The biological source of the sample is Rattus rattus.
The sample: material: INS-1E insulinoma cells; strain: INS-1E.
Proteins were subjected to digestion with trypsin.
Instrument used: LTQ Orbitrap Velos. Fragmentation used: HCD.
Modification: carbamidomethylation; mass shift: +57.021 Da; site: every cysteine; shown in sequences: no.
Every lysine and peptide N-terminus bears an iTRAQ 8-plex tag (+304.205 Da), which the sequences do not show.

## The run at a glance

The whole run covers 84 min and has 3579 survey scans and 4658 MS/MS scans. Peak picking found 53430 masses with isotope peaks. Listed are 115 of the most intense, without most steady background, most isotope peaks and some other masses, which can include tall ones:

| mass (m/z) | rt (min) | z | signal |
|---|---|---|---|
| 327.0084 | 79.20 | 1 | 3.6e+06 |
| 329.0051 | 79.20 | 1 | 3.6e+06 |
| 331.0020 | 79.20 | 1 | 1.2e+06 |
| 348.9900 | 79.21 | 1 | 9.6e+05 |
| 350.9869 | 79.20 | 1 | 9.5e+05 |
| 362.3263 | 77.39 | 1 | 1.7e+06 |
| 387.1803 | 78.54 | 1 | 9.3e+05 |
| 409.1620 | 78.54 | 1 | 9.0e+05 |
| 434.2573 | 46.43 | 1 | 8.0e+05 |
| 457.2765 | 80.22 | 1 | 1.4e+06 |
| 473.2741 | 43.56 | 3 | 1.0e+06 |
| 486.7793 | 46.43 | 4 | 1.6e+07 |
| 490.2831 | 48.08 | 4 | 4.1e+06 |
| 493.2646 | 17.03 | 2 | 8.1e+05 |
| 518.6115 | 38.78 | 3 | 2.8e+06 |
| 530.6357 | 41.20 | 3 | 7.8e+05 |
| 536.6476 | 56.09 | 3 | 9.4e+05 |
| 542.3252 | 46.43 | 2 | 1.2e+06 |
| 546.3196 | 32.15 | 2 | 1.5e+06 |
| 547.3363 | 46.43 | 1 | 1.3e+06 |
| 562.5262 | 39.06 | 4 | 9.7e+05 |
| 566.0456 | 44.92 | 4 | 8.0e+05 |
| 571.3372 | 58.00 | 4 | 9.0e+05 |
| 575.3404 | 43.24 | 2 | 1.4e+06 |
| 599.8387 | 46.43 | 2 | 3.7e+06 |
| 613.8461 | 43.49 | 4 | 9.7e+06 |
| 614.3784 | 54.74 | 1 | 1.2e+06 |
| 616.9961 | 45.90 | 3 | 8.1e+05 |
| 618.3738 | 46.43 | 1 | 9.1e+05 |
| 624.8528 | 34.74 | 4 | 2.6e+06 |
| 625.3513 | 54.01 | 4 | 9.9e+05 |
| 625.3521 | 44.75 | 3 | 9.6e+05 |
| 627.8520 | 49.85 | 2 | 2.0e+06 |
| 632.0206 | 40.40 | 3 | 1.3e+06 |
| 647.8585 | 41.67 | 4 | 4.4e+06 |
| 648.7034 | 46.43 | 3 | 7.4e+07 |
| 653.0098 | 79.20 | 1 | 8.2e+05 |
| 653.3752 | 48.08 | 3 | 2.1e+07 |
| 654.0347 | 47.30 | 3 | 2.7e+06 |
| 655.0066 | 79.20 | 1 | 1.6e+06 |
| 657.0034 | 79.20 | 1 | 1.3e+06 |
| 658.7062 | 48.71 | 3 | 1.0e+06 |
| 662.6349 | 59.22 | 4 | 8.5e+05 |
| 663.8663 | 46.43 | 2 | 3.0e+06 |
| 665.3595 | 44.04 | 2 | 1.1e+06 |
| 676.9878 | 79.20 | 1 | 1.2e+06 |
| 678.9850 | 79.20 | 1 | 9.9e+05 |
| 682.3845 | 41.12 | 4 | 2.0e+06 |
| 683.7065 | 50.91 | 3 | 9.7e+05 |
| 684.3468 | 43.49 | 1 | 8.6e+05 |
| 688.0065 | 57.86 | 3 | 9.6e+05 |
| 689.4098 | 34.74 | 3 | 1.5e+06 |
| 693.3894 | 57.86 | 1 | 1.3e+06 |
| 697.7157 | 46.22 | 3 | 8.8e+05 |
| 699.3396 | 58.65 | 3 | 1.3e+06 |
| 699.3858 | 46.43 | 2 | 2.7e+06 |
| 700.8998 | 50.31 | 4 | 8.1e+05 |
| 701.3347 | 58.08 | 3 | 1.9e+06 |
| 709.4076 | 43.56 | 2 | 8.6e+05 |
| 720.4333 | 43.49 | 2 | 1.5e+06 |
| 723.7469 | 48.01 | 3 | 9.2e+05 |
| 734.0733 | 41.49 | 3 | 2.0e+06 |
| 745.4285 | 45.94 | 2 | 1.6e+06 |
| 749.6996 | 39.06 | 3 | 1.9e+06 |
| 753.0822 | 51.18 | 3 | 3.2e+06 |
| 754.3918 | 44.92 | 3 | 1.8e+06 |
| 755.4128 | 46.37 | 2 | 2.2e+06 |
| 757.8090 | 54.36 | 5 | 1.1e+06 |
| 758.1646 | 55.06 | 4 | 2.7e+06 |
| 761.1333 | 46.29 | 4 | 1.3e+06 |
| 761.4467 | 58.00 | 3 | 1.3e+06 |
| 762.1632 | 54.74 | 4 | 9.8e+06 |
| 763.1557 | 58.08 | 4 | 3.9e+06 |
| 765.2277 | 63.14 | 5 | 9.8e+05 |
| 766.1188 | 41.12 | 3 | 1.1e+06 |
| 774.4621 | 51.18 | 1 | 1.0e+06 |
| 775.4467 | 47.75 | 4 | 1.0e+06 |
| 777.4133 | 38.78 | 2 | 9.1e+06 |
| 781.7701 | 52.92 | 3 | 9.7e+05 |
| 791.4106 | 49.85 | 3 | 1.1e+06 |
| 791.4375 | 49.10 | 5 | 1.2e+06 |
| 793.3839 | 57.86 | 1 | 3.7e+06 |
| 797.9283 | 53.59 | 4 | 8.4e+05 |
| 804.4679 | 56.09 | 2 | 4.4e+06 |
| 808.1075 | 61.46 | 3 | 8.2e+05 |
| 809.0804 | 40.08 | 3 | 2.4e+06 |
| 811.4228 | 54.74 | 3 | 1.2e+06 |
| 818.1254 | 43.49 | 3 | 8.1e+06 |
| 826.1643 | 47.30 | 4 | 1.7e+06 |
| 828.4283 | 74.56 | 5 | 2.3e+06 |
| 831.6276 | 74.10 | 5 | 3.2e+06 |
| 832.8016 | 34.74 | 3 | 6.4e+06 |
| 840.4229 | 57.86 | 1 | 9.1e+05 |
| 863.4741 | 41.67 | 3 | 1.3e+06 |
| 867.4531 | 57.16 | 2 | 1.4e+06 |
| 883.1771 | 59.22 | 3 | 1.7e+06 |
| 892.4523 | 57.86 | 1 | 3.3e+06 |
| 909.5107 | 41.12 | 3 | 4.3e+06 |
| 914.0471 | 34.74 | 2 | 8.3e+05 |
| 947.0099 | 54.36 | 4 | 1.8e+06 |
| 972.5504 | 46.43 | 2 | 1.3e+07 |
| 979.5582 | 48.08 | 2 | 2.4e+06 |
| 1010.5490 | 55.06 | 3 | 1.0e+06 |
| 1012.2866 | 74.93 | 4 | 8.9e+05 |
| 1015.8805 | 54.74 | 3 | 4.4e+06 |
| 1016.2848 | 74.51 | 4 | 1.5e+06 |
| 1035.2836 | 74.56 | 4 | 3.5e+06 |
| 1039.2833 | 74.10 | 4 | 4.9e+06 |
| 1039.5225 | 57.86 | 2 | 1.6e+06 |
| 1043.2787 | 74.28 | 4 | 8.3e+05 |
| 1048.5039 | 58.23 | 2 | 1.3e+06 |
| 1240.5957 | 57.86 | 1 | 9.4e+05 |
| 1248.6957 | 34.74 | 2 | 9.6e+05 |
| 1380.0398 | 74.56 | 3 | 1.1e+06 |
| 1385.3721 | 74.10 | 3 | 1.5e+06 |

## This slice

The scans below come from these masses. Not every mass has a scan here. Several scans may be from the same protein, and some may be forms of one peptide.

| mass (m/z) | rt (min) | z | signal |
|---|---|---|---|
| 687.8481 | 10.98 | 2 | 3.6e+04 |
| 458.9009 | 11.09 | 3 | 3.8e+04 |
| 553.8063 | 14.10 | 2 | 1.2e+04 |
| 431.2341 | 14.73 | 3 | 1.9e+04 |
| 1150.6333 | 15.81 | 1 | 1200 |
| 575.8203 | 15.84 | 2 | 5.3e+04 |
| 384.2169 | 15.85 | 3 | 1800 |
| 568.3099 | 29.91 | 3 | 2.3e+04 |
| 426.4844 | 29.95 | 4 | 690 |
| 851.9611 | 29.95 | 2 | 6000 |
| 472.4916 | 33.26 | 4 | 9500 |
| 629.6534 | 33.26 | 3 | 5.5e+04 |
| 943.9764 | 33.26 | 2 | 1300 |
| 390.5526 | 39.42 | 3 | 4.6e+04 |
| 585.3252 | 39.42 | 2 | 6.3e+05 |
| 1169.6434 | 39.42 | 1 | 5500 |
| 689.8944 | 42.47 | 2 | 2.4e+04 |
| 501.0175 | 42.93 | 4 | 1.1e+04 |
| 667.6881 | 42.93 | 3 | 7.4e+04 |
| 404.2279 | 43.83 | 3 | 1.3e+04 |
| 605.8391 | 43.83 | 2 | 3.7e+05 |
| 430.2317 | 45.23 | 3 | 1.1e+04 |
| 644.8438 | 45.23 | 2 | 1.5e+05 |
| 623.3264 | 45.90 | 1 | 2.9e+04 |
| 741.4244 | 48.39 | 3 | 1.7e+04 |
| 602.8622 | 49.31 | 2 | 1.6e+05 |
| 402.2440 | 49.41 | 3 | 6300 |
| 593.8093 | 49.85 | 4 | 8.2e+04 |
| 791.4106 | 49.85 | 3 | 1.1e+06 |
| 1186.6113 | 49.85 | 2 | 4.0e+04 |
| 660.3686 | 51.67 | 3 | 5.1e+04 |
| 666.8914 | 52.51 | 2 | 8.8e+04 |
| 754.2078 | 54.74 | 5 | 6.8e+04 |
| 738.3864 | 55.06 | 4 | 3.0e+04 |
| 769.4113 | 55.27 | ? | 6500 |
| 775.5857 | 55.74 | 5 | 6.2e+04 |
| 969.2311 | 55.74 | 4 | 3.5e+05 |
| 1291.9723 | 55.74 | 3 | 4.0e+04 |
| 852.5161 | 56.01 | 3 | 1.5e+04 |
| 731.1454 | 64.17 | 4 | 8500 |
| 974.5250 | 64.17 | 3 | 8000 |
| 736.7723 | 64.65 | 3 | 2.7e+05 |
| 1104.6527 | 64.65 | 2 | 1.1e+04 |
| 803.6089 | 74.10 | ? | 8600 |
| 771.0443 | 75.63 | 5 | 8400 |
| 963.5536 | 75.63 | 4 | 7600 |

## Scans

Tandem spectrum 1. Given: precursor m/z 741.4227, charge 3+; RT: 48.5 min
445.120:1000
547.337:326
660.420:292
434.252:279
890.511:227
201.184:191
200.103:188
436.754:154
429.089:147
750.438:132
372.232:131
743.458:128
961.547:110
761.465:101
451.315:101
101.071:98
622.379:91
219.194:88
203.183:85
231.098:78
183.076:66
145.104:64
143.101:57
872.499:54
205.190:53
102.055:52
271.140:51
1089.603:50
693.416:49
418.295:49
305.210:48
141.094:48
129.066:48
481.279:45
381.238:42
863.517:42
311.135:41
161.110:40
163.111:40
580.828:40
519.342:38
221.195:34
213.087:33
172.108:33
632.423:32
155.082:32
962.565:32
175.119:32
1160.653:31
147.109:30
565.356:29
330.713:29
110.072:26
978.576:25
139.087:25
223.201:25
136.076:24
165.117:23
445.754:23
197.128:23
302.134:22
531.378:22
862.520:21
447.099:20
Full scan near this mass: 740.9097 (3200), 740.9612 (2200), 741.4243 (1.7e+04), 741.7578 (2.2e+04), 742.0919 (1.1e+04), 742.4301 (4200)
Assigned peaks: 547.34 (b2) | 660.42 (b3) | 434.25 (b1) | 890.51 (b5) | 750.44 (y5) | 743.46 (b4-H2O) | 961.55 (b6) | 761.47 (b4) | 451.32 (y1) | 101.07 (immonium Q) | 622.38 (y3) | 872.50 (b5-H2O) | 102.06 (immonium E) | 271.14 (int. AQA) | 1089.60 (b7) | 693.42 (y4) | 305.21 (intact tag) | 863.52 (y6) | 519.34 (a2) | 632.42 (a3) | 962.57 (b6+i) | 565.36 (y2) | 302.13 (int. TEA) | 862.52 (a5)
ID: ELITEAQAQAIGAGNK (0.99)

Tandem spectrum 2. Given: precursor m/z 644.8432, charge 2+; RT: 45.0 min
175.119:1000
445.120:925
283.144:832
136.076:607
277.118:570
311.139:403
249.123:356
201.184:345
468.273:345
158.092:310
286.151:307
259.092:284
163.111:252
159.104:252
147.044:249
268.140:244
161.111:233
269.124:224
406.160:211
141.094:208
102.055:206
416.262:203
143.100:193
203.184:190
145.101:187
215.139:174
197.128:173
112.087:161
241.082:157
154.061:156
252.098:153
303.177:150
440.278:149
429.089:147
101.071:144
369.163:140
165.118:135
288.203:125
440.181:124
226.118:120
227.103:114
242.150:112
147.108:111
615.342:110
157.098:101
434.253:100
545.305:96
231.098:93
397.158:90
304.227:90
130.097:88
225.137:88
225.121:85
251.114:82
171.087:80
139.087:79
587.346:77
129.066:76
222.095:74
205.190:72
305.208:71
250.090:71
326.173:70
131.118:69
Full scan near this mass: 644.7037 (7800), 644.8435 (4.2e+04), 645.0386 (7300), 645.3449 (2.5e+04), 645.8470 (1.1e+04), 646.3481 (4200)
Assigned peaks: 175.12 (y1) | 136.08 (immonium Y) | 468.27 (b1) | 158.09 (y1-NH3) | 286.15 (y2-NH3) | 406.16 (int. FEE) | 102.06 (immonium E) | 416.26 (y3) | 112.09 (immonium R-NH3) | 303.18 (y2) | 440.28 (a1) | 101.07 (immonium Q) | 615.34 (b2) | 545.31 (y4) | 587.35 (a2) | 305.21 (intact tag)
ID: YFEEIQR (0.99)

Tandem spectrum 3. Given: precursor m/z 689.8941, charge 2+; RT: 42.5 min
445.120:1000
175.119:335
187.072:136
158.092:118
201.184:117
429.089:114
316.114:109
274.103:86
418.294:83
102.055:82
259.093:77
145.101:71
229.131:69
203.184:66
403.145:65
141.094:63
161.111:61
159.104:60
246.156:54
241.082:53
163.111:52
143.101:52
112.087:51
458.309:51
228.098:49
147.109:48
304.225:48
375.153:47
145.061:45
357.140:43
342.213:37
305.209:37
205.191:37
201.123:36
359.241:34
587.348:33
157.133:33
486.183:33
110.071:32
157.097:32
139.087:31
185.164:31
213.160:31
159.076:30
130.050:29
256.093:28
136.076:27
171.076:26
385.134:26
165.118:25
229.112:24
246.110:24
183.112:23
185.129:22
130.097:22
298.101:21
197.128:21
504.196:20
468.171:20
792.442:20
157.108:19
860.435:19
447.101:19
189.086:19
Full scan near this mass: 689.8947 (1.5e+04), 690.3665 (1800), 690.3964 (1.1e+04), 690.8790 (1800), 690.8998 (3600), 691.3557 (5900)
Assigned peaks: 175.12 (y1) | 158.09 (y1-NH3) | 316.11 (int. GEE) | 274.10 (int. SGE) | 418.29 (b1) | 102.06 (immonium E) | 229.13 (y2-NH3) | 403.15 (int. SGEE) | 246.16 (y2) | 112.09 (immonium R-NH3) | 458.31 (y4) | 228.10 (int. TSG-H2O) | 375.15 (int. TSGE) | 342.21 (y3-NH3) | 305.21 (intact tag) | 359.24 (y3) | 587.35 (y5) | 256.09 (int. SGE-H2O) | 246.11 (int. TSG) | 298.10 (int. GEE-H2O) | 792.44 (b5) | 157.11 (y1-H2O)
ID: ITSGEEVLAR (0.99)

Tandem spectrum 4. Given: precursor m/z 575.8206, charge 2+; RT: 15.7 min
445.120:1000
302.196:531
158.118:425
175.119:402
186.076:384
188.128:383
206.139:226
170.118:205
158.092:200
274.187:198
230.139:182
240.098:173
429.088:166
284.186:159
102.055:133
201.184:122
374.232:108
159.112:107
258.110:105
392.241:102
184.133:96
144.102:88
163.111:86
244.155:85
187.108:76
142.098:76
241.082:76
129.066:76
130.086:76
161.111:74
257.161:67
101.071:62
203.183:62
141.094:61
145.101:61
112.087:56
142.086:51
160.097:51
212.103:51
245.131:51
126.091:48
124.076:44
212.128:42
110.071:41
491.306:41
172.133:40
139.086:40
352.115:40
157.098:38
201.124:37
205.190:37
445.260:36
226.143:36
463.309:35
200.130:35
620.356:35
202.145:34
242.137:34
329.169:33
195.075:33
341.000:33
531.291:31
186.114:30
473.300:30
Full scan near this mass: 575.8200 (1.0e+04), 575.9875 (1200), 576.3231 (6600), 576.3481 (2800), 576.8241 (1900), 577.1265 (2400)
Assigned peaks: 175.12 (y1) | 158.09 (y1-NH3) | 274.19 (y2) | 102.06 (immonium E) | 392.24 (b1) | 257.16 (y2-NH3) | 101.07 (immonium Q) | 112.09 (immonium R-NH3) | 491.31 (b2) | 620.36 (b3) | 531.29 (y4) | 473.30 (b2-H2O)
ID: SVEQEVR (0.99)

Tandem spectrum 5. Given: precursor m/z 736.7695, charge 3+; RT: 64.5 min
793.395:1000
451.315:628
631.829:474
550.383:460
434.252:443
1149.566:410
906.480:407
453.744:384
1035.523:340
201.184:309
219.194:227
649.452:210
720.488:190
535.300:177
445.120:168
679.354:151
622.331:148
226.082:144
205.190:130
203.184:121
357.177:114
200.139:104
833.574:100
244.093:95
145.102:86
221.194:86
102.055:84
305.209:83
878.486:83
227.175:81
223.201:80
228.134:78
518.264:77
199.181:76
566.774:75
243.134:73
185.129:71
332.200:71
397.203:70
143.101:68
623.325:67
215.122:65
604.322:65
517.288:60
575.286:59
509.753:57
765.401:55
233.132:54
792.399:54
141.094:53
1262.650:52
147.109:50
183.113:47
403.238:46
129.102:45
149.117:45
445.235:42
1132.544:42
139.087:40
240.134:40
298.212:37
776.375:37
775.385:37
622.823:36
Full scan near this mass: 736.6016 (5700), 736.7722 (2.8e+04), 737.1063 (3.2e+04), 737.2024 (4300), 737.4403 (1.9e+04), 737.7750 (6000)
Assigned peaks: 793.40 (b5) | 451.32 (y1) | 550.38 (y2) | 434.25 (b1) | 1149.57 (b8) | 906.48 (b6) | 1035.52 (b7) | 649.45 (y3) | 720.49 (y4) | 535.30 (b2) | 679.35 (b4) | 622.33 (b3) | 226.08 (int. EN-H2O) | 357.18 (int. NLE) | 200.14 (int. NL-CO) | 833.57 (y5) | 244.09 (int. EN) | 102.06 (immonium E) | 305.21 (intact tag) | 878.49 (a6) | 227.18 (int. LL) | 228.13 (int. NL) | 199.18 (int. LL-CO) | 243.13 (int. LE) | 185.13 (int. LA) | 623.33 (b3+i) | 604.32 (b3-H2O) | 517.29 (b2-H2O) | 765.40 (a5) | 1262.65 (b9) | 1132.54 (b8-NH3) | 298.21 (int. LLA) | 776.38 (b5-NH3) | 775.39 (b5-H2O)
ID: ETSGNLENLLLAVVK (0.99)

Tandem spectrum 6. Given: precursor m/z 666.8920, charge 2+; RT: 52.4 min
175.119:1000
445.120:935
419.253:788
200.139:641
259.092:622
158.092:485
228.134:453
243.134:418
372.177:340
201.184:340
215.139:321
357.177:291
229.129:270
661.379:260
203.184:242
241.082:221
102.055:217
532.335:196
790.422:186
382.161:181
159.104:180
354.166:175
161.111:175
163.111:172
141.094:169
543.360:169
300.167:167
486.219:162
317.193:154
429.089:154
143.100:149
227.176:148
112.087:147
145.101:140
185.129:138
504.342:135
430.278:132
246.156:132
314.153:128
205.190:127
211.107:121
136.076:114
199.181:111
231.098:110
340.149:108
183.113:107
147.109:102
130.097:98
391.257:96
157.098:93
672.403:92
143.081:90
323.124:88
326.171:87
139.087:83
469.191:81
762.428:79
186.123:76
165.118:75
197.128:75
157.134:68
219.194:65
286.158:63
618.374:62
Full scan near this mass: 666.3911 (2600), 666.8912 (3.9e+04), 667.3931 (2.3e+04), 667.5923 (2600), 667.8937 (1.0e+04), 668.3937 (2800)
Assigned peaks: 175.12 (y1) | 419.25 (b1) | 158.09 (y1-NH3) | 372.18 (int. IEE) | 229.13 (y2-NH3) | 661.38 (b3) | 102.06 (immonium E) | 532.34 (b2) | 790.42 (b4) | 354.17 (int. IEE-H2O) | 543.36 (y5) | 300.17 (y3-NH3) | 317.19 (y3) | 112.09 (immonium R-NH3) | 504.34 (a2) | 430.28 (y4) | 246.16 (y2) | 391.26 (a1) | 672.40 (y6) | 762.43 (a4)
ID: NIEEILAAR (0.99)

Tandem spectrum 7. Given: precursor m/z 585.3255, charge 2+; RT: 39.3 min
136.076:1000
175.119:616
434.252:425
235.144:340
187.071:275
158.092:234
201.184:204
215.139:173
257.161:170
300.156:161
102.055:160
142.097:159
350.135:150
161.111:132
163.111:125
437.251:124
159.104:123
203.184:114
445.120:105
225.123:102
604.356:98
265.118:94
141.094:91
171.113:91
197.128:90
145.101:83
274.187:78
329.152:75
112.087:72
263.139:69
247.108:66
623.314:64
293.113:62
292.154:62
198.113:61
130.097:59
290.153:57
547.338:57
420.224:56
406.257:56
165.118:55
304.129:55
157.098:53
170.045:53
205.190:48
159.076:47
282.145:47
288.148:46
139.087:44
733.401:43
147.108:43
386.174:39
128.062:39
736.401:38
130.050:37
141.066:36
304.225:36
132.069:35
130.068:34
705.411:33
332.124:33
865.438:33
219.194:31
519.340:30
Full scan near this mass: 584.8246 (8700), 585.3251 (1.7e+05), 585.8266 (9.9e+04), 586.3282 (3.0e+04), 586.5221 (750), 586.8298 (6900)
Assigned peaks: 136.08 (immonium Y) | 175.12 (y1) | 434.25 (b1) | 235.14 (int. YV-CO) | 187.07 (int. GE) | 158.09 (y1-NH3) | 257.16 (y2-NH3) | 300.16 (int. IGE) | 102.06 (immonium E) | 350.14 (int. GEY) | 437.25 (y3) | 604.36 (b3) | 265.12 (int. EY-CO) | 171.11 (int. IG) | 274.19 (y2) | 112.09 (immonium R-NH3) | 263.14 (int. YV) | 623.31 (y5) | 293.11 (int. EY) | 547.34 (b2) | 420.22 (y3-NH3) | 406.26 (a1) | 159.08 (int. GE-CO) | 282.15 (int. IGE-H2O) | 733.40 (b4) | 736.40 (y6) | 705.41 (a4) | 332.12 (int. GEY-H2O) | 519.34 (a2)
ID: EIGEYVR (0.99)

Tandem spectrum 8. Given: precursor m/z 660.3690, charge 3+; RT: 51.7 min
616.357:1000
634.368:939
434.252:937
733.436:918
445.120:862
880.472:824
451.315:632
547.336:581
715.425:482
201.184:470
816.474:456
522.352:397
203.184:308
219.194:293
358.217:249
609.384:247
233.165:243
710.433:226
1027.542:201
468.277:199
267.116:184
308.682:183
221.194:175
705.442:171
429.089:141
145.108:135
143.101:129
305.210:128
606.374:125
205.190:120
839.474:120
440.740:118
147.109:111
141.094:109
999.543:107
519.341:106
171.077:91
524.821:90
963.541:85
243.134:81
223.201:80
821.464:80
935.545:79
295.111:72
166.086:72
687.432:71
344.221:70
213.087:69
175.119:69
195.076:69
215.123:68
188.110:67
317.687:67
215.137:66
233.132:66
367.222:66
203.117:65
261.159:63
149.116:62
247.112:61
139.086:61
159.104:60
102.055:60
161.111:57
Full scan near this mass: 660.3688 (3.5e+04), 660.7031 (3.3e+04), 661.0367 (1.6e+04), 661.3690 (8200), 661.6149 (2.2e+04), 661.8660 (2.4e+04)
Assigned peaks: 616.36 (b3-H2O) | 634.37 (b3) | 434.25 (b1) | 733.44 (b4) | 880.47 (b5) | 451.32 (y1) | 547.34 (b2) | 715.43 (b4-H2O) | 816.47 (b5-CH4SO) | 522.35 (y2) | 609.38 (y3) | 233.17 (int. FI-CO) | 710.43 (y4) | 1027.54 (b6) | 267.12 (int. M(ox)F-CO) | 705.44 (a4) | 305.21 (intact tag) | 606.37 (a3) | 839.47 (y5) | 999.54 (a6) | 519.34 (a2) | 963.54 (b6-CH4SO) | 243.13 (int. IE) | 821.46 (y5-H2O) | 295.11 (int. M(ox)F) | 215.14 (int. IE-CO) | 261.16 (int. FI) | 247.11 (int. VM(ox)) | 102.06 (immonium E)
ID: ELSVM(ox)FIETSAK (0.99)

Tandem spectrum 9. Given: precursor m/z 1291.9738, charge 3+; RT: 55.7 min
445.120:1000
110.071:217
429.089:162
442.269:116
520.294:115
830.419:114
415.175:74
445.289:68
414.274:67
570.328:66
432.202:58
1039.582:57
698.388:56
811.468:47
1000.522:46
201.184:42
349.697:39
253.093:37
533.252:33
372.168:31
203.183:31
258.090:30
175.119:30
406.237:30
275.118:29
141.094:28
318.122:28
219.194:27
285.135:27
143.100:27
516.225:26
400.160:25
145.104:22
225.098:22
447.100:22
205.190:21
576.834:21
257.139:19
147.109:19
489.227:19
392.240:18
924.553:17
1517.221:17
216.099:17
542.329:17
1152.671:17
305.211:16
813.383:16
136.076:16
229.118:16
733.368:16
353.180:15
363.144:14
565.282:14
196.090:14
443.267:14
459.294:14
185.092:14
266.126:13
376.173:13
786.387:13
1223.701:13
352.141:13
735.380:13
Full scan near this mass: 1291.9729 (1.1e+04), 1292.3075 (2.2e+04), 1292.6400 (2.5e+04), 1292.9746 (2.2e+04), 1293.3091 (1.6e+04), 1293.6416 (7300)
Assigned peaks: 110.07 (immonium H) | 442.27 (b1) | 520.29 (b6^2) | 830.42 (y7) | 415.18 (y3-NH3) | 414.27 (a1) | 570.33 (b2) | 432.20 (y3) | 1039.58 (b6) | 698.39 (b3) | 811.47 (b4) | 1000.52 (y9) | 349.70 (b3^2) | 253.09 (int. DH) | 533.25 (y4) | 372.17 (int. HFS) | 258.09 (int. PC) | 175.12 (y1) | 406.24 (b4^2) | 318.12 (y2-NH3) | 285.14 (int. HF) | 516.23 (y4-NH3) | 400.16 (int. DHF) | 225.10 (int. DH-CO) | 576.83 (b7^2) | 257.14 (int. HF-CO) | 924.55 (b5) | 216.10 (int. SQ) | 542.33 (a2) | 1152.67 (b7) | 305.21 (intact tag) | 813.38 (y7-NH3) | 136.08 (immonium Y) | 229.12 (int. LD) | 733.37 (y6) | 443.27 (b1+i) | 185.09 (int. PS) | 1223.70 (b8)
ID: HQQLLDLAQDHFSSVSQVYEEDAVPSITPCR (0.90)

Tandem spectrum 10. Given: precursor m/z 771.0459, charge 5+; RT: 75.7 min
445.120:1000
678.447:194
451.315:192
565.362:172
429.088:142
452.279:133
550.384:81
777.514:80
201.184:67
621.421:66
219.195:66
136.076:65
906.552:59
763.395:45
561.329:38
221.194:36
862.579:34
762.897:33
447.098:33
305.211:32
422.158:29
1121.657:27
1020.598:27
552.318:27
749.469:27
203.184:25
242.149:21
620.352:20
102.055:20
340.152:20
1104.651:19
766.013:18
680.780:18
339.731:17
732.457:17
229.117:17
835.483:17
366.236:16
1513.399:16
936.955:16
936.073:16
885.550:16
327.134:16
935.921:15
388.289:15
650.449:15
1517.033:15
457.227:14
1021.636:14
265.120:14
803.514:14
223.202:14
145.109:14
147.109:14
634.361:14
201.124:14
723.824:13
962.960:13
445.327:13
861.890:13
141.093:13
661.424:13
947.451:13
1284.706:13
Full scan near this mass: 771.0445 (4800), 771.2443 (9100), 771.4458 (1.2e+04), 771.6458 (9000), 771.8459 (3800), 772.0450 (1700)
Assigned peaks: 678.45 (b3) | 451.32 (y1) | 565.36 (b2) | 452.28 (b1) | 550.38 (y2) | 777.51 (b4) | 621.42 (y3) | 136.08 (immonium Y) | 906.55 (b5) | 305.21 (intact tag) | 422.16 (int. YEE) | 1020.60 (b6) | 102.06 (immonium E) | 680.78 (y24^5) | 732.46 (y4-NH3) | 650.45 (a3) | 457.23 (int. EEVV) | 661.42 (int. KDI) | 1284.71 (b8)
ID: FILVENTYEEVVLQTVM(ox)KDILQAVK (0.99)

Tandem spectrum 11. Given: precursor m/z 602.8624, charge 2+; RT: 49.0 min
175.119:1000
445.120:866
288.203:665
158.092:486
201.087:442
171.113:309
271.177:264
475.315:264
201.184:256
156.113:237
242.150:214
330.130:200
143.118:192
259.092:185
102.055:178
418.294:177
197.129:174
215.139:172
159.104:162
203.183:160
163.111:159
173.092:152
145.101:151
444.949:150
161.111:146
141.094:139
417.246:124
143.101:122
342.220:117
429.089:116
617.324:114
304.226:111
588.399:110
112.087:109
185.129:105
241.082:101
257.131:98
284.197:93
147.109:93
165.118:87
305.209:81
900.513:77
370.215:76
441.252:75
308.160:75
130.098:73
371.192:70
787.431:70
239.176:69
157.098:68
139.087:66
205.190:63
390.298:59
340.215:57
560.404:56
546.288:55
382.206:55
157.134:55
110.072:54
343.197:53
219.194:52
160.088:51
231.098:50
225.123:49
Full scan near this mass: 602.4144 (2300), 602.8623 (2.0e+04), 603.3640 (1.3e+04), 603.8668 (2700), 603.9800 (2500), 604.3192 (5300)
Assigned peaks: 175.12 (y1) | 288.20 (y2) | 158.09 (y1-NH3) | 271.18 (y2-NH3) | 475.32 (b2) | 242.15 (int. GLA) | 330.13 (int. AEE) | 102.06 (immonium E) | 418.29 (b1) | 417.25 (y3) | 617.32 (y5) | 588.40 (b3) | 112.09 (immonium R-NH3) | 305.21 (intact tag) | 371.19 (int. GLAE) | 787.43 (y7) | 390.30 (a1) | 560.40 (a3) | 546.29 (y4)
ID: IGLAEEIR (0.99)

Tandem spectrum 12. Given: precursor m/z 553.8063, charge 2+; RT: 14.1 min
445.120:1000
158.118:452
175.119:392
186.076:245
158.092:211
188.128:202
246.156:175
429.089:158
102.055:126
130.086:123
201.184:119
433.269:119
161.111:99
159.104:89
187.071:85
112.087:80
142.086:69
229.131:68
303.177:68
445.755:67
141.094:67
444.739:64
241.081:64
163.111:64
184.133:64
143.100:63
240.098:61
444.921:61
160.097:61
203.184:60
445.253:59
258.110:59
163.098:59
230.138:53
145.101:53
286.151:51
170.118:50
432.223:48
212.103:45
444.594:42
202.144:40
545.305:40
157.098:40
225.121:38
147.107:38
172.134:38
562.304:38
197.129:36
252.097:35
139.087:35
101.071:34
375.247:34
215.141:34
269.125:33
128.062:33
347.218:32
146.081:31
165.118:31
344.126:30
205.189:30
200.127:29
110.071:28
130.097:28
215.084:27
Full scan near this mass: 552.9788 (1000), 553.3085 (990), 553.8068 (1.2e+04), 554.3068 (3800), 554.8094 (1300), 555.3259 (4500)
Assigned peaks: 175.12 (y1) | 158.09 (y1-NH3) | 246.16 (y2) | 102.06 (immonium E) | 433.27 (b1) | 112.09 (immonium R-NH3) | 229.13 (y2-NH3) | 432.22 (y4) | 545.31 (y5) | 562.30 (b2) | 101.07 (immonium Q)
ID: QELGEAR (0.99)

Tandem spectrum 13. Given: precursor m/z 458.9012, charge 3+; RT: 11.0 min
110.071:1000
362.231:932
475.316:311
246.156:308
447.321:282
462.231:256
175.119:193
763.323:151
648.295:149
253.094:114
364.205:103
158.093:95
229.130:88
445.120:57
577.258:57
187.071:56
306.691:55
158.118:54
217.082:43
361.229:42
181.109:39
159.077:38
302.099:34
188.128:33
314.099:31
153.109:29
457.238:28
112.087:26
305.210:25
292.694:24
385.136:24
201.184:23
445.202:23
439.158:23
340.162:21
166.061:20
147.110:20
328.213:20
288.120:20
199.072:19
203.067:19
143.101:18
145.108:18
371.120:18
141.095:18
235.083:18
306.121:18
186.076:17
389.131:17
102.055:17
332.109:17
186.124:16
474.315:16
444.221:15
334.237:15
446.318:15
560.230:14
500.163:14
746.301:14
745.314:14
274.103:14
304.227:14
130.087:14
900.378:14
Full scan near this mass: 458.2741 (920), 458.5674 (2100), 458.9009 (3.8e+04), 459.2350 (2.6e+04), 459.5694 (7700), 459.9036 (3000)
Assigned peaks: 110.07 (immonium H) | 362.23 (b1) | 475.32 (b2) | 246.16 (y2) | 447.32 (a2) | 462.23 (y4) | 175.12 (y1) | 763.32 (y7) | 648.30 (y6) | 253.09 (int. HD) | 364.21 (b4^2) | 158.09 (y1-NH3) | 229.13 (y2-NH3) | 577.26 (y5) | 187.07 (int. DA) | 306.69 (b3^2) | 217.08 (int. SE) | 159.08 (int. DA-CO) | 302.10 (int. DAD) | 314.10 (int. DSE-H2O) | 457.24 (b6^2) | 112.09 (immonium R-NH3) | 305.21 (intact tag) | 445.20 (y4-NH3) | 439.16 (int. HDAD) | 288.12 (int. SEA) | 199.07 (int. SE-H2O) | 203.07 (int. DS) | 389.13 (int. DADS) | 102.06 (immonium E) | 332.11 (int. DSE) | 444.22 (y4-H2O) | 334.24 (a1) | 560.23 (y5-NH3) | 746.30 (y7-NH3) | 745.31 (y7-H2O) | 274.10 (int. ADS) | 900.38 (y8)
ID: GIHDADSEAR (0.99)

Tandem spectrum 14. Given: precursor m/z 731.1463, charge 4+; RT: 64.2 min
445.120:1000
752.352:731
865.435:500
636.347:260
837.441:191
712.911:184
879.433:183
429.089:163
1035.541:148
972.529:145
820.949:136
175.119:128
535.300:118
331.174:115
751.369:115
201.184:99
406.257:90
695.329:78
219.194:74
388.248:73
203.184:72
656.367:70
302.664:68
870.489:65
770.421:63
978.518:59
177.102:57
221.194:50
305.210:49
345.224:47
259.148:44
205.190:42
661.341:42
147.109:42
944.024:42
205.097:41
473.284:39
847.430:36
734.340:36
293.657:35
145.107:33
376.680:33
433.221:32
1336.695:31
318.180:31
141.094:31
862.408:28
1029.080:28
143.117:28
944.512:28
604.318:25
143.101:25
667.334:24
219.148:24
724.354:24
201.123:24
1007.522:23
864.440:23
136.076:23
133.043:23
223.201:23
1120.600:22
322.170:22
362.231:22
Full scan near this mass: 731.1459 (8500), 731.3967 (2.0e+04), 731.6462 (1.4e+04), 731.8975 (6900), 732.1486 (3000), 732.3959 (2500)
Assigned peaks: 752.35 (b4) | 865.44 (b5) | 636.35 (y5) | 837.44 (a5) | 712.91 (y9^2) | 879.43 (y7) | 1035.54 (b7) | 972.53 (y14^2) | 820.95 (y11^2) | 175.12 (y1) | 535.30 (b2) | 751.37 (y6) | 406.26 (b1) | 695.33 (b3) | 656.37 (y8^2) | 870.49 (y12^2) | 770.42 (y10^2) | 978.52 (b6) | 177.10 (int. GF-CO) | 305.21 (intact tag) | 345.22 (y3) | 944.02 (y13^2) | 205.10 (int. GF) | 473.28 (y4) | 847.43 (b5-H2O) | 734.34 (b4-H2O) | 318.18 (int. LGF) | 862.41 (y7-NH3) | 1029.08 (y15^2) | 944.51 (y13^2+i) | 667.33 (a3) | 724.35 (a4) | 201.12 (int. VT) | 136.08 (immonium Y) | 133.04 (immonium C(cam))
ID: TECGLLGFVTDLKQDYQAVR (0.99)

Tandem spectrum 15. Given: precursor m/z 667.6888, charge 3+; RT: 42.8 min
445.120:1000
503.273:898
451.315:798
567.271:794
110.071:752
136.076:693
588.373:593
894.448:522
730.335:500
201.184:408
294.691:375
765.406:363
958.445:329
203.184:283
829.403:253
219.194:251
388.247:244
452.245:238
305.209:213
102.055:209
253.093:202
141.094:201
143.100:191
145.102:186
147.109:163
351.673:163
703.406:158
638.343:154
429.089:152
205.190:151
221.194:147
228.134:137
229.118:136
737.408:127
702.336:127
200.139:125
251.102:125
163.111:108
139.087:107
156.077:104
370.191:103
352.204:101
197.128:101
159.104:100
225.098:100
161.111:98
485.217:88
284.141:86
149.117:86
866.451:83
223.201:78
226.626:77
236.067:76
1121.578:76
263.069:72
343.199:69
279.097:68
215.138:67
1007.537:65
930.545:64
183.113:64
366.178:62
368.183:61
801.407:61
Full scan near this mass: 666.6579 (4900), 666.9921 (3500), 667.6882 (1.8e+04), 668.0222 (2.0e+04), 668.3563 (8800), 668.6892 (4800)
Assigned peaks: 503.27 (b2-CH4SO) | 451.32 (y1) | 567.27 (b2) | 110.07 (immonium H) | 136.08 (immonium Y) | 588.37 (y2) | 894.45 (b5-CH4SO) | 730.34 (b3) | 294.69 (y2^2) | 765.41 (b4-CH4SO) | 958.45 (b5) | 829.40 (b4) | 452.25 (b1) | 305.21 (intact tag) | 102.06 (immonium E) | 253.09 (int. DH) | 703.41 (y3) | 228.13 (int. IN) | 229.12 (int. VE) | 702.34 (a3) | 200.14 (int. IN-CO) | 251.10 (int. DY-CO) | 352.20 (y3^2) | 225.10 (int. DH-CO) | 1121.58 (b7-CH4SO) | 343.20 (y3-H2O^2) | 279.10 (int. DY) | 1007.54 (b6-CH4SO) | 366.18 (int. IDH) | 801.41 (a4)
ID: M(ox)DYVEINIDHK (0.99)

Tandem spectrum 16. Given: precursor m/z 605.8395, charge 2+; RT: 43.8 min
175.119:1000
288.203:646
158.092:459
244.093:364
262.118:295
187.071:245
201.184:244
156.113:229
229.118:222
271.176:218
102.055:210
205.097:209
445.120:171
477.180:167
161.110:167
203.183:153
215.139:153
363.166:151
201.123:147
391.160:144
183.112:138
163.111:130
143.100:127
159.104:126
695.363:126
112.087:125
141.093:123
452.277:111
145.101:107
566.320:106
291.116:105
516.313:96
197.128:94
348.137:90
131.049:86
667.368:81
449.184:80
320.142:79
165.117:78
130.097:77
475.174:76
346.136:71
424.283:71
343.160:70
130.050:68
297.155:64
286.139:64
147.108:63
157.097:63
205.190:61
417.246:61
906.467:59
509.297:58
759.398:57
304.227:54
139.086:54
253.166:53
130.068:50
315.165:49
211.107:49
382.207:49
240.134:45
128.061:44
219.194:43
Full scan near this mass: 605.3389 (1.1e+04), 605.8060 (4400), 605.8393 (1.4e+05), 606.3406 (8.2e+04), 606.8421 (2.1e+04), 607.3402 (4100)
Assigned peaks: 175.12 (y1) | 288.20 (y2) | 158.09 (y1-NH3) | 244.09 (int. GGE) | 271.18 (y2-NH3) | 102.06 (immonium E) | 695.36 (b4) | 112.09 (immonium R-NH3) | 452.28 (b1) | 566.32 (b3) | 516.31 (y4) | 667.37 (a4) | 424.28 (a1) | 343.16 (int. GGEV) | 286.14 (int. GEV) | 417.25 (y3) | 509.30 (b2) | 759.40 (y7)
ID: FGGEVELR (0.99)

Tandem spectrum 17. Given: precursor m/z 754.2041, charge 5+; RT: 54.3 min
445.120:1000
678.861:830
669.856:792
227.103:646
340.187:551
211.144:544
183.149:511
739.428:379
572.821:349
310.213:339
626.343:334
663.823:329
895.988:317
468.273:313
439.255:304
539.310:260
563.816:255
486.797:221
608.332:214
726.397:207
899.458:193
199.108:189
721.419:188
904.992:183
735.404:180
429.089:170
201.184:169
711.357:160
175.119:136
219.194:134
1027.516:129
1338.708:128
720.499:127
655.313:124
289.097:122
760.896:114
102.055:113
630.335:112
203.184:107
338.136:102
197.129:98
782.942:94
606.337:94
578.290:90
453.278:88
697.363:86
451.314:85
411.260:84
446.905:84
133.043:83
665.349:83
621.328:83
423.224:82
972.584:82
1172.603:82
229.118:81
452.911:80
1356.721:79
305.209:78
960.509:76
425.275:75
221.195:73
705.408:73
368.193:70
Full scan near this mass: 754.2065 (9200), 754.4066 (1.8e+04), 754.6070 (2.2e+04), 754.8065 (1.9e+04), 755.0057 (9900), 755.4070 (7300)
Assigned peaks: -
ID: unassigned

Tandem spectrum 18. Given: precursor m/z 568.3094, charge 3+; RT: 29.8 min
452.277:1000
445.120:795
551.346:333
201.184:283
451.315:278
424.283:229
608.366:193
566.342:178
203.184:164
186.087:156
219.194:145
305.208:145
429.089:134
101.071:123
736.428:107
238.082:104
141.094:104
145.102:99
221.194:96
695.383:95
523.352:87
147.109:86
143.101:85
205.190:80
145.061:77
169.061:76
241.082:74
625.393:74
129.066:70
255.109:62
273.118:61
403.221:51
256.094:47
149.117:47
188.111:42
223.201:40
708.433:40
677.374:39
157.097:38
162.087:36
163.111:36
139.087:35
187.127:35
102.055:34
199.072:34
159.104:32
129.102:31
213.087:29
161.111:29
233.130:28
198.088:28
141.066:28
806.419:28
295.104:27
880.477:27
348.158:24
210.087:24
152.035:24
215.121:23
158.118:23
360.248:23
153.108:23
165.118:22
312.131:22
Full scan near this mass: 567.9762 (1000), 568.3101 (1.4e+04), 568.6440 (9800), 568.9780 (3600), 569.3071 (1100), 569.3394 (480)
Assigned peaks: 452.28 (b1) | 551.35 (b2) | 451.32 (y1) | 424.28 (a1) | 608.37 (b3) | 566.34 (y2) | 305.21 (intact tag) | 101.07 (immonium Q) | 736.43 (b4) | 695.38 (y3) | 523.35 (a2) | 255.11 (int. GQS-H2O) | 273.12 (int. GQS) | 403.22 (y4-H2O^2) | 708.43 (a4) | 677.37 (y3-H2O) | 102.06 (immonium E) | 880.48 (b6)
ID: FVGQSGQEDK (0.99)

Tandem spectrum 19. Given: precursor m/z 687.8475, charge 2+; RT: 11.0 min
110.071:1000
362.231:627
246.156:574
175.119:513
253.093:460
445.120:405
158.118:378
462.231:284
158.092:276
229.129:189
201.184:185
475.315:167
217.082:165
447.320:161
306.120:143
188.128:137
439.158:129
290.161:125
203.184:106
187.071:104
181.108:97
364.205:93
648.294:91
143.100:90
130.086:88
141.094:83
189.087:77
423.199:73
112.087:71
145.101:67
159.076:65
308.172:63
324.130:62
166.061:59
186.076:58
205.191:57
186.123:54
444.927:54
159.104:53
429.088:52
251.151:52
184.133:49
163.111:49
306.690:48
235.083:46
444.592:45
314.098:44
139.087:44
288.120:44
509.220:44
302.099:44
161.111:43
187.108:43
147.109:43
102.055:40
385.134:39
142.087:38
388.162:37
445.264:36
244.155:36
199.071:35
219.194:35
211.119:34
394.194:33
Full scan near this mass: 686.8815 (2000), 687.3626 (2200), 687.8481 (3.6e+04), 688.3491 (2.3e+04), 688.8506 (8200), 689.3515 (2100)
Same neutral mass as scan 13, in a different charge state and at about the same time. The peaks in common include that scan's b1, b2, y1, y2, y4 and y6.
Assigned peaks: 110.07 (immonium H) | 362.23 (b1) | 246.16 (y2) | 175.12 (y1) | 253.09 (int. HD) | 462.23 (y4) | 158.09 (y1-NH3) | 229.13 (y2-NH3) | 475.32 (b2) | 217.08 (int. SE) | 447.32 (a2) | 439.16 (int. HDAD) | 187.07 (int. DA) | 648.29 (y6) | 189.09 (int. SE-CO) | 112.09 (immonium R-NH3) | 159.08 (int. DA-CO) | 324.13 (int. HDA) | 251.15 (int. IH) | 288.12 (int. SEA) | 302.10 (int. DAD) | 102.06 (immonium E) | 199.07 (int. SE-H2O)
ID: GIHDADSEAR (0.99)

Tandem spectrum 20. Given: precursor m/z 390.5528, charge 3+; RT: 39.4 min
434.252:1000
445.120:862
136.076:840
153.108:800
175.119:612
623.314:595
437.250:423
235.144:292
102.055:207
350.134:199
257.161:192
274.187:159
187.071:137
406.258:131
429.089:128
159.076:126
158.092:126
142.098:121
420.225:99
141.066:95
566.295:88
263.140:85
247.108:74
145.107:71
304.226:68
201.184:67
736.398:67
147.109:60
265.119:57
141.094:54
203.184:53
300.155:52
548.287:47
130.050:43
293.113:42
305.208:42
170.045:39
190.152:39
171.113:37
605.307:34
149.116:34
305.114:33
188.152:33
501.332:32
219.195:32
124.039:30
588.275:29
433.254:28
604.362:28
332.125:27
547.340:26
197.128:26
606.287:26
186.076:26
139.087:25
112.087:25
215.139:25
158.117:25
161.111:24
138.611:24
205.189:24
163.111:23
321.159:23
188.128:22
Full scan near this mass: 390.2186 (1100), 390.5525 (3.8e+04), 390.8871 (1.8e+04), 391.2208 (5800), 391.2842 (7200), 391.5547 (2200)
The same neutral mass as scan 7, in a different charge state and at about the same time. The peaks in common include that scan's b1, b2, b3, y1, y2, y3, y5 and y6.
Assigned peaks: 434.25 (b1) | 136.08 (immonium Y) | 175.12 (y1) | 623.31 (y5) | 437.25 (y3) | 235.14 (int. YV-CO) | 102.06 (immonium E) | 350.13 (int. GEY) | 257.16 (y2-NH3) | 274.19 (y2) | 187.07 (int. GE) | 406.26 (a1) | 159.08 (int. GE-CO) | 158.09 (y1-NH3) | 420.23 (y3-NH3) | 566.30 (y4) | 263.14 (int. YV) | 736.40 (y6) | 265.12 (int. EY-CO) | 300.16 (int. IGE) | 548.29 (y4-H2O) | 293.11 (int. EY) | 305.21 (intact tag) | 171.11 (int. IG) | 605.31 (y5-H2O) | 604.36 (b3) | 332.13 (int. GEY-H2O) | 547.34 (b2) | 606.29 (y5-NH3) | 112.09 (immonium R-NH3)
ID: EIGEYVR (0.99)

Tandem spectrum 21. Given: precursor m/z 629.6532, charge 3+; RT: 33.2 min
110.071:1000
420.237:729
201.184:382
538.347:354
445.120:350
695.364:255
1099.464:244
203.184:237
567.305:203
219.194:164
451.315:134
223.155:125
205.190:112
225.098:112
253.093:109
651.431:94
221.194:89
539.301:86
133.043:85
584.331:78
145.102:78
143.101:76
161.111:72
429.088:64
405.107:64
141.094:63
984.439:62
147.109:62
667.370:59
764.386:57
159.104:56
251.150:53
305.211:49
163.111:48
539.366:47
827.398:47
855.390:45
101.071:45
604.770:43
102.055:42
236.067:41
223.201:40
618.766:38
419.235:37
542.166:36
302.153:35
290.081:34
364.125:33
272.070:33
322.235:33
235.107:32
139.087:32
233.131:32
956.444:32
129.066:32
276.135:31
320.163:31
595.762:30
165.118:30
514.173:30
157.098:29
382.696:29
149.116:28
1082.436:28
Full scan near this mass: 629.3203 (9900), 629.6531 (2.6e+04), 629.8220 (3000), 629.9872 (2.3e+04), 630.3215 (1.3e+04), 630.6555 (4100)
Assigned peaks: 110.07 (immonium H) | 420.24 (b1) | 538.35 (y2) | 695.36 (b3) | 1099.46 (b6) | 567.31 (b2) | 451.32 (y1) | 223.16 (int. HI-CO) | 225.10 (int. DH-CO) | 253.09 (int. DH) | 651.43 (y3) | 133.04 (immonium C(cam)) | 405.11 (int. CED) | 984.44 (b5) | 667.37 (a3) | 251.15 (int. HI) | 305.21 (intact tag) | 827.40 (a4) | 855.39 (b4) | 101.07 (immonium Q) | 102.06 (immonium E) | 618.77 (b7^2) | 542.17 (int. CEDH) | 290.08 (int. CE) | 272.07 (int. CE-H2O) | 956.44 (a5) | 276.14 (int. FQ) | 1082.44 (b6-NH3)
ID: DFQCEDHISK (0.99)

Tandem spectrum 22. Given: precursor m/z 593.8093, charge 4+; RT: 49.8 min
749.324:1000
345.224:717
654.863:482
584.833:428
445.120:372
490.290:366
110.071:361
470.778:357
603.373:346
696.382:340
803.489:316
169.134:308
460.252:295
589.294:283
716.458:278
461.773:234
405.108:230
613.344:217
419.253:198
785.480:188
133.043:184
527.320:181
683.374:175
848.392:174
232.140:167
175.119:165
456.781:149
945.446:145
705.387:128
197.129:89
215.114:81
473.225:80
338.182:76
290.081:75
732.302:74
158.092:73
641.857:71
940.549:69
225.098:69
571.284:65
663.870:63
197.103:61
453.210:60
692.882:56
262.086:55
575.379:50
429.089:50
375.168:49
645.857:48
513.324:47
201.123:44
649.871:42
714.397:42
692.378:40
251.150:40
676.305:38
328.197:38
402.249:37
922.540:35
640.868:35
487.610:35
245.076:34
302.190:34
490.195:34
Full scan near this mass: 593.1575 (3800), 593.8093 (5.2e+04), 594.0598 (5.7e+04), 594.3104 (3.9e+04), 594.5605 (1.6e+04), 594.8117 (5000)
Assigned peaks: 749.32 (y6) | 345.22 (y3) | 654.86 (b10-H2O^2) | 584.83 (b8^2) | 490.29 (b2) | 110.07 (immonium H) | 470.78 (b6^2) | 603.37 (b3) | 803.49 (b5) | 169.13 (int. PV-CO) | 460.25 (y4) | 589.29 (y5) | 716.46 (b4) | 461.77 (b6-H2O^2) | 405.11 (int. CED) | 613.34 (b9^2) | 419.25 (b1) | 785.48 (b5-H2O) | 133.04 (immonium C(cam)) | 527.32 (b7^2) | 848.39 (y7) | 232.14 (y2) | 175.12 (y1) | 945.45 (y8) | 705.39 (b11-H2O^2) | 197.13 (int. PV) | 215.11 (y2-NH3) | 473.23 (y8^2) | 338.18 (int. ISH) | 290.08 (int. CE) | 732.30 (y6-NH3) | 158.09 (y1-NH3) | 940.55 (b6) | 225.10 (int. SH) | 571.28 (y5-H2O) | 663.87 (b10^2) | 197.10 (int. SH-CO) | 453.21 (int. SHLD) | 262.09 (int. CE-CO) | 575.38 (a3) | 375.17 (y6^2) | 201.12 (int. IS) | 714.40 (b11^2) | 251.15 (int. HL) | 328.20 (y3-NH3) | 922.54 (b6-H2O) | 245.08 (int. ED)
ID: NALISHLDGTTPVCEDIGR (0.99)

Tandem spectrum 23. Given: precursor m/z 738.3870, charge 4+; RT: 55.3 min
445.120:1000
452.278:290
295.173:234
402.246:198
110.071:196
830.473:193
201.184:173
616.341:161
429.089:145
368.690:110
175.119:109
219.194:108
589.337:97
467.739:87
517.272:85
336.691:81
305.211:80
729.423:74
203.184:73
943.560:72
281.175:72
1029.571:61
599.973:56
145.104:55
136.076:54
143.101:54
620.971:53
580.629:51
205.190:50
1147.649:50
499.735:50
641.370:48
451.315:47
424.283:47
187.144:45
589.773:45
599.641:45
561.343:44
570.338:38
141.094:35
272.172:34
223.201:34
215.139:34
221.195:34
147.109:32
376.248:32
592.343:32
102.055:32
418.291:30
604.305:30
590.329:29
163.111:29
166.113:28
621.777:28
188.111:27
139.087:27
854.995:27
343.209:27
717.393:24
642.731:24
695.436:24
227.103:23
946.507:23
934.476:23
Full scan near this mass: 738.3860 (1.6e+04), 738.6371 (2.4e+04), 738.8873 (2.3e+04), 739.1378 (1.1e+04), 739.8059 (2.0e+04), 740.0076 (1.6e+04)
Assigned peaks: 452.28 (b1) | 295.17 (b2^2) | 402.25 (y3) | 110.07 (immonium H) | 830.47 (y7) | 616.34 (y5) | 368.69 (b3^2) | 175.12 (y1) | 589.34 (b2) | 517.27 (y4) | 305.21 (intact tag) | 729.42 (y6) | 943.56 (y8) | 620.97 (b10^3) | 1147.65 (y10) | 499.74 (b5^2) | 424.28 (a1) | 187.14 (int. IT-CO) | 561.34 (a2) | 570.34 (y12^3) | 215.14 (int. IT) | 102.06 (immonium E) | 621.78 (b7^2) | 855.00 (y12^2) | 934.48 (b5-CH4SO)
ID: FHM(ox)FDEDEKGFITIVDVQR (0.99)

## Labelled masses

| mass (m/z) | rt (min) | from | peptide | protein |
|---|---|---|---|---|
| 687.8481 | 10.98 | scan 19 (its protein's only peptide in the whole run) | GIHDADSEAR | Clasp1 (rests on one peptide) |
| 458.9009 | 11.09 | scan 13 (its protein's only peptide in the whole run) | GIHDADSEAR | Clasp1 (rests on one peptide) |
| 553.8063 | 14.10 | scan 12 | QELGEAR | Pfdn6 |
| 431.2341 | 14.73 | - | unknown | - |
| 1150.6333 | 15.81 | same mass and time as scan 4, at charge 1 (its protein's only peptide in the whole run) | SVEQEVR | Tbrg4 (rests on one peptide) |
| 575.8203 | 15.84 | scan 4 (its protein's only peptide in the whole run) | SVEQEVR | Tbrg4 (rests on one peptide) |
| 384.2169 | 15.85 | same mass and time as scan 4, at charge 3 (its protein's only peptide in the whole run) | SVEQEVR | Tbrg4 (rests on one peptide) |
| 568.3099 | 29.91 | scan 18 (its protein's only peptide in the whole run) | FVGQSGQEDK | Ddx54 (rests on one peptide) |
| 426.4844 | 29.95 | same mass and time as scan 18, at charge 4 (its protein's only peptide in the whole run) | FVGQSGQEDK | Ddx54 (rests on one peptide) |
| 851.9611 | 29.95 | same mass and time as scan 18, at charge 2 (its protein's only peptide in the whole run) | FVGQSGQEDK | Ddx54 (rests on one peptide) |
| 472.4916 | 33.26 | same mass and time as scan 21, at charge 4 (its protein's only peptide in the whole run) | DFQCEDHISK | Gkap1 (rests on one peptide) |
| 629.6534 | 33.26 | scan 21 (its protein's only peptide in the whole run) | DFQCEDHISK | Gkap1 (rests on one peptide) |
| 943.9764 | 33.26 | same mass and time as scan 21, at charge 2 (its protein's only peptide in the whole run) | DFQCEDHISK | Gkap1 (rests on one peptide) |
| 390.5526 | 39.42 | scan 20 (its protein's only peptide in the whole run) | EIGEYVR | Dkc1 (rests on one peptide) |
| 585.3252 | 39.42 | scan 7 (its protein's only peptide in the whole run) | EIGEYVR | Dkc1 (rests on one peptide) |
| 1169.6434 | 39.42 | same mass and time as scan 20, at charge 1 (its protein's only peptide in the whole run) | EIGEYVR | Dkc1 (rests on one peptide) |
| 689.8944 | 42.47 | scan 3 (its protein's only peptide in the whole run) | ITSGEEVLAR | Osbpl5 (rests on one peptide) |
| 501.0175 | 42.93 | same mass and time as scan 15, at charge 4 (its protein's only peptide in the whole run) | M(ox)DYVEINIDHK | Hdlbp (rests on one peptide) |
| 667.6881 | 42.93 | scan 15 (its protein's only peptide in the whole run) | M(ox)DYVEINIDHK | Hdlbp (rests on one peptide) |
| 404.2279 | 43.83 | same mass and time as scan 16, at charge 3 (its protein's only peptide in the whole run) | FGGEVELR | Rpia (rests on one peptide) |
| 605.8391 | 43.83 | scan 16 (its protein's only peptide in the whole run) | FGGEVELR | Rpia (rests on one peptide) |
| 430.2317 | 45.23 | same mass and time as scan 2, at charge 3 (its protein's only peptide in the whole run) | YFEEIQR | Ncoa5 (rests on one peptide) |
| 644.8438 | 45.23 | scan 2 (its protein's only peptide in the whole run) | YFEEIQR | Ncoa5 (rests on one peptide) |
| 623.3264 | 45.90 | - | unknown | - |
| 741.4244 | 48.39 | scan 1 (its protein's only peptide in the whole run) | ELITEAQAQAIGAGNK | Nom1 (rests on one peptide) |
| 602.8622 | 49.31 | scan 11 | IGLAEEIR | Acaca |
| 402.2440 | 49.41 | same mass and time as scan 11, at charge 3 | IGLAEEIR | Acaca |
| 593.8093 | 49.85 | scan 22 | NALISHLDGTTPVCEDIGR | Uqcrc1 |
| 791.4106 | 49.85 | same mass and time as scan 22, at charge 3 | NALISHLDGTTPVCEDIGR | Uqcrc1 |
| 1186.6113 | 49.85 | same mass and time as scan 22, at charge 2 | NALISHLDGTTPVCEDIGR | Uqcrc1 |
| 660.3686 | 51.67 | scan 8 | ELSVM(ox)FIETSAK | a variant or close relative of Rab6a |
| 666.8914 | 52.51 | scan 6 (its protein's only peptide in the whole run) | NIEEILAAR | Dnlz (rests on one peptide) |
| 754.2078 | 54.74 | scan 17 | unknown | - |
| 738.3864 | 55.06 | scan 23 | FHM(ox)FDEDEKGFITIVDVQR | Gpd2 |
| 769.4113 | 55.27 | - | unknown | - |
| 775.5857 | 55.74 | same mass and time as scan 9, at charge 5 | HQQLLDLAQDHFSSVSQVYEEDAVPSITPCR | Uqcrc1 |
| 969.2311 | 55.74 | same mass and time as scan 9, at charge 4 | HQQLLDLAQDHFSSVSQVYEEDAVPSITPCR | Uqcrc1 |
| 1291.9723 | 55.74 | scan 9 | HQQLLDLAQDHFSSVSQVYEEDAVPSITPCR | Uqcrc1 |
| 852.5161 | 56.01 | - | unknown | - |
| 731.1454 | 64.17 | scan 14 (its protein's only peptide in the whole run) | TECGLLGFVTDLKQDYQAVR | Atp2b4 (rests on one peptide) |
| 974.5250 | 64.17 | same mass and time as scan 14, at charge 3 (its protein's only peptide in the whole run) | TECGLLGFVTDLKQDYQAVR | Atp2b4 (rests on one peptide) |
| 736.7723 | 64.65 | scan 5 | ETSGNLENLLLAVVK | Anxa5 |
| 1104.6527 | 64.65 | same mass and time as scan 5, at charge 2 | ETSGNLENLLLAVVK | Anxa5 |
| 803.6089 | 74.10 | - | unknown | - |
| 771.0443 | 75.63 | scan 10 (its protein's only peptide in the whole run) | FILVENTYEEVVLQTVM(ox)KDILQAVK | Niban2 (rests on one peptide) |
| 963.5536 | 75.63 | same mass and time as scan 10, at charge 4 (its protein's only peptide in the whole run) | FILVENTYEEVVLQTVM(ox)KDILQAVK | Niban2 (rests on one peptide) |

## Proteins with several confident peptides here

- Scans 9 and 22: 2 peptides of Cytochrome b-c1 complex subunit 1, mitochondrial (Uqcrc1, Q68FY0, Rattus norvegicus). These scans cover residues 239-269 and 397-415 of its 480 residues.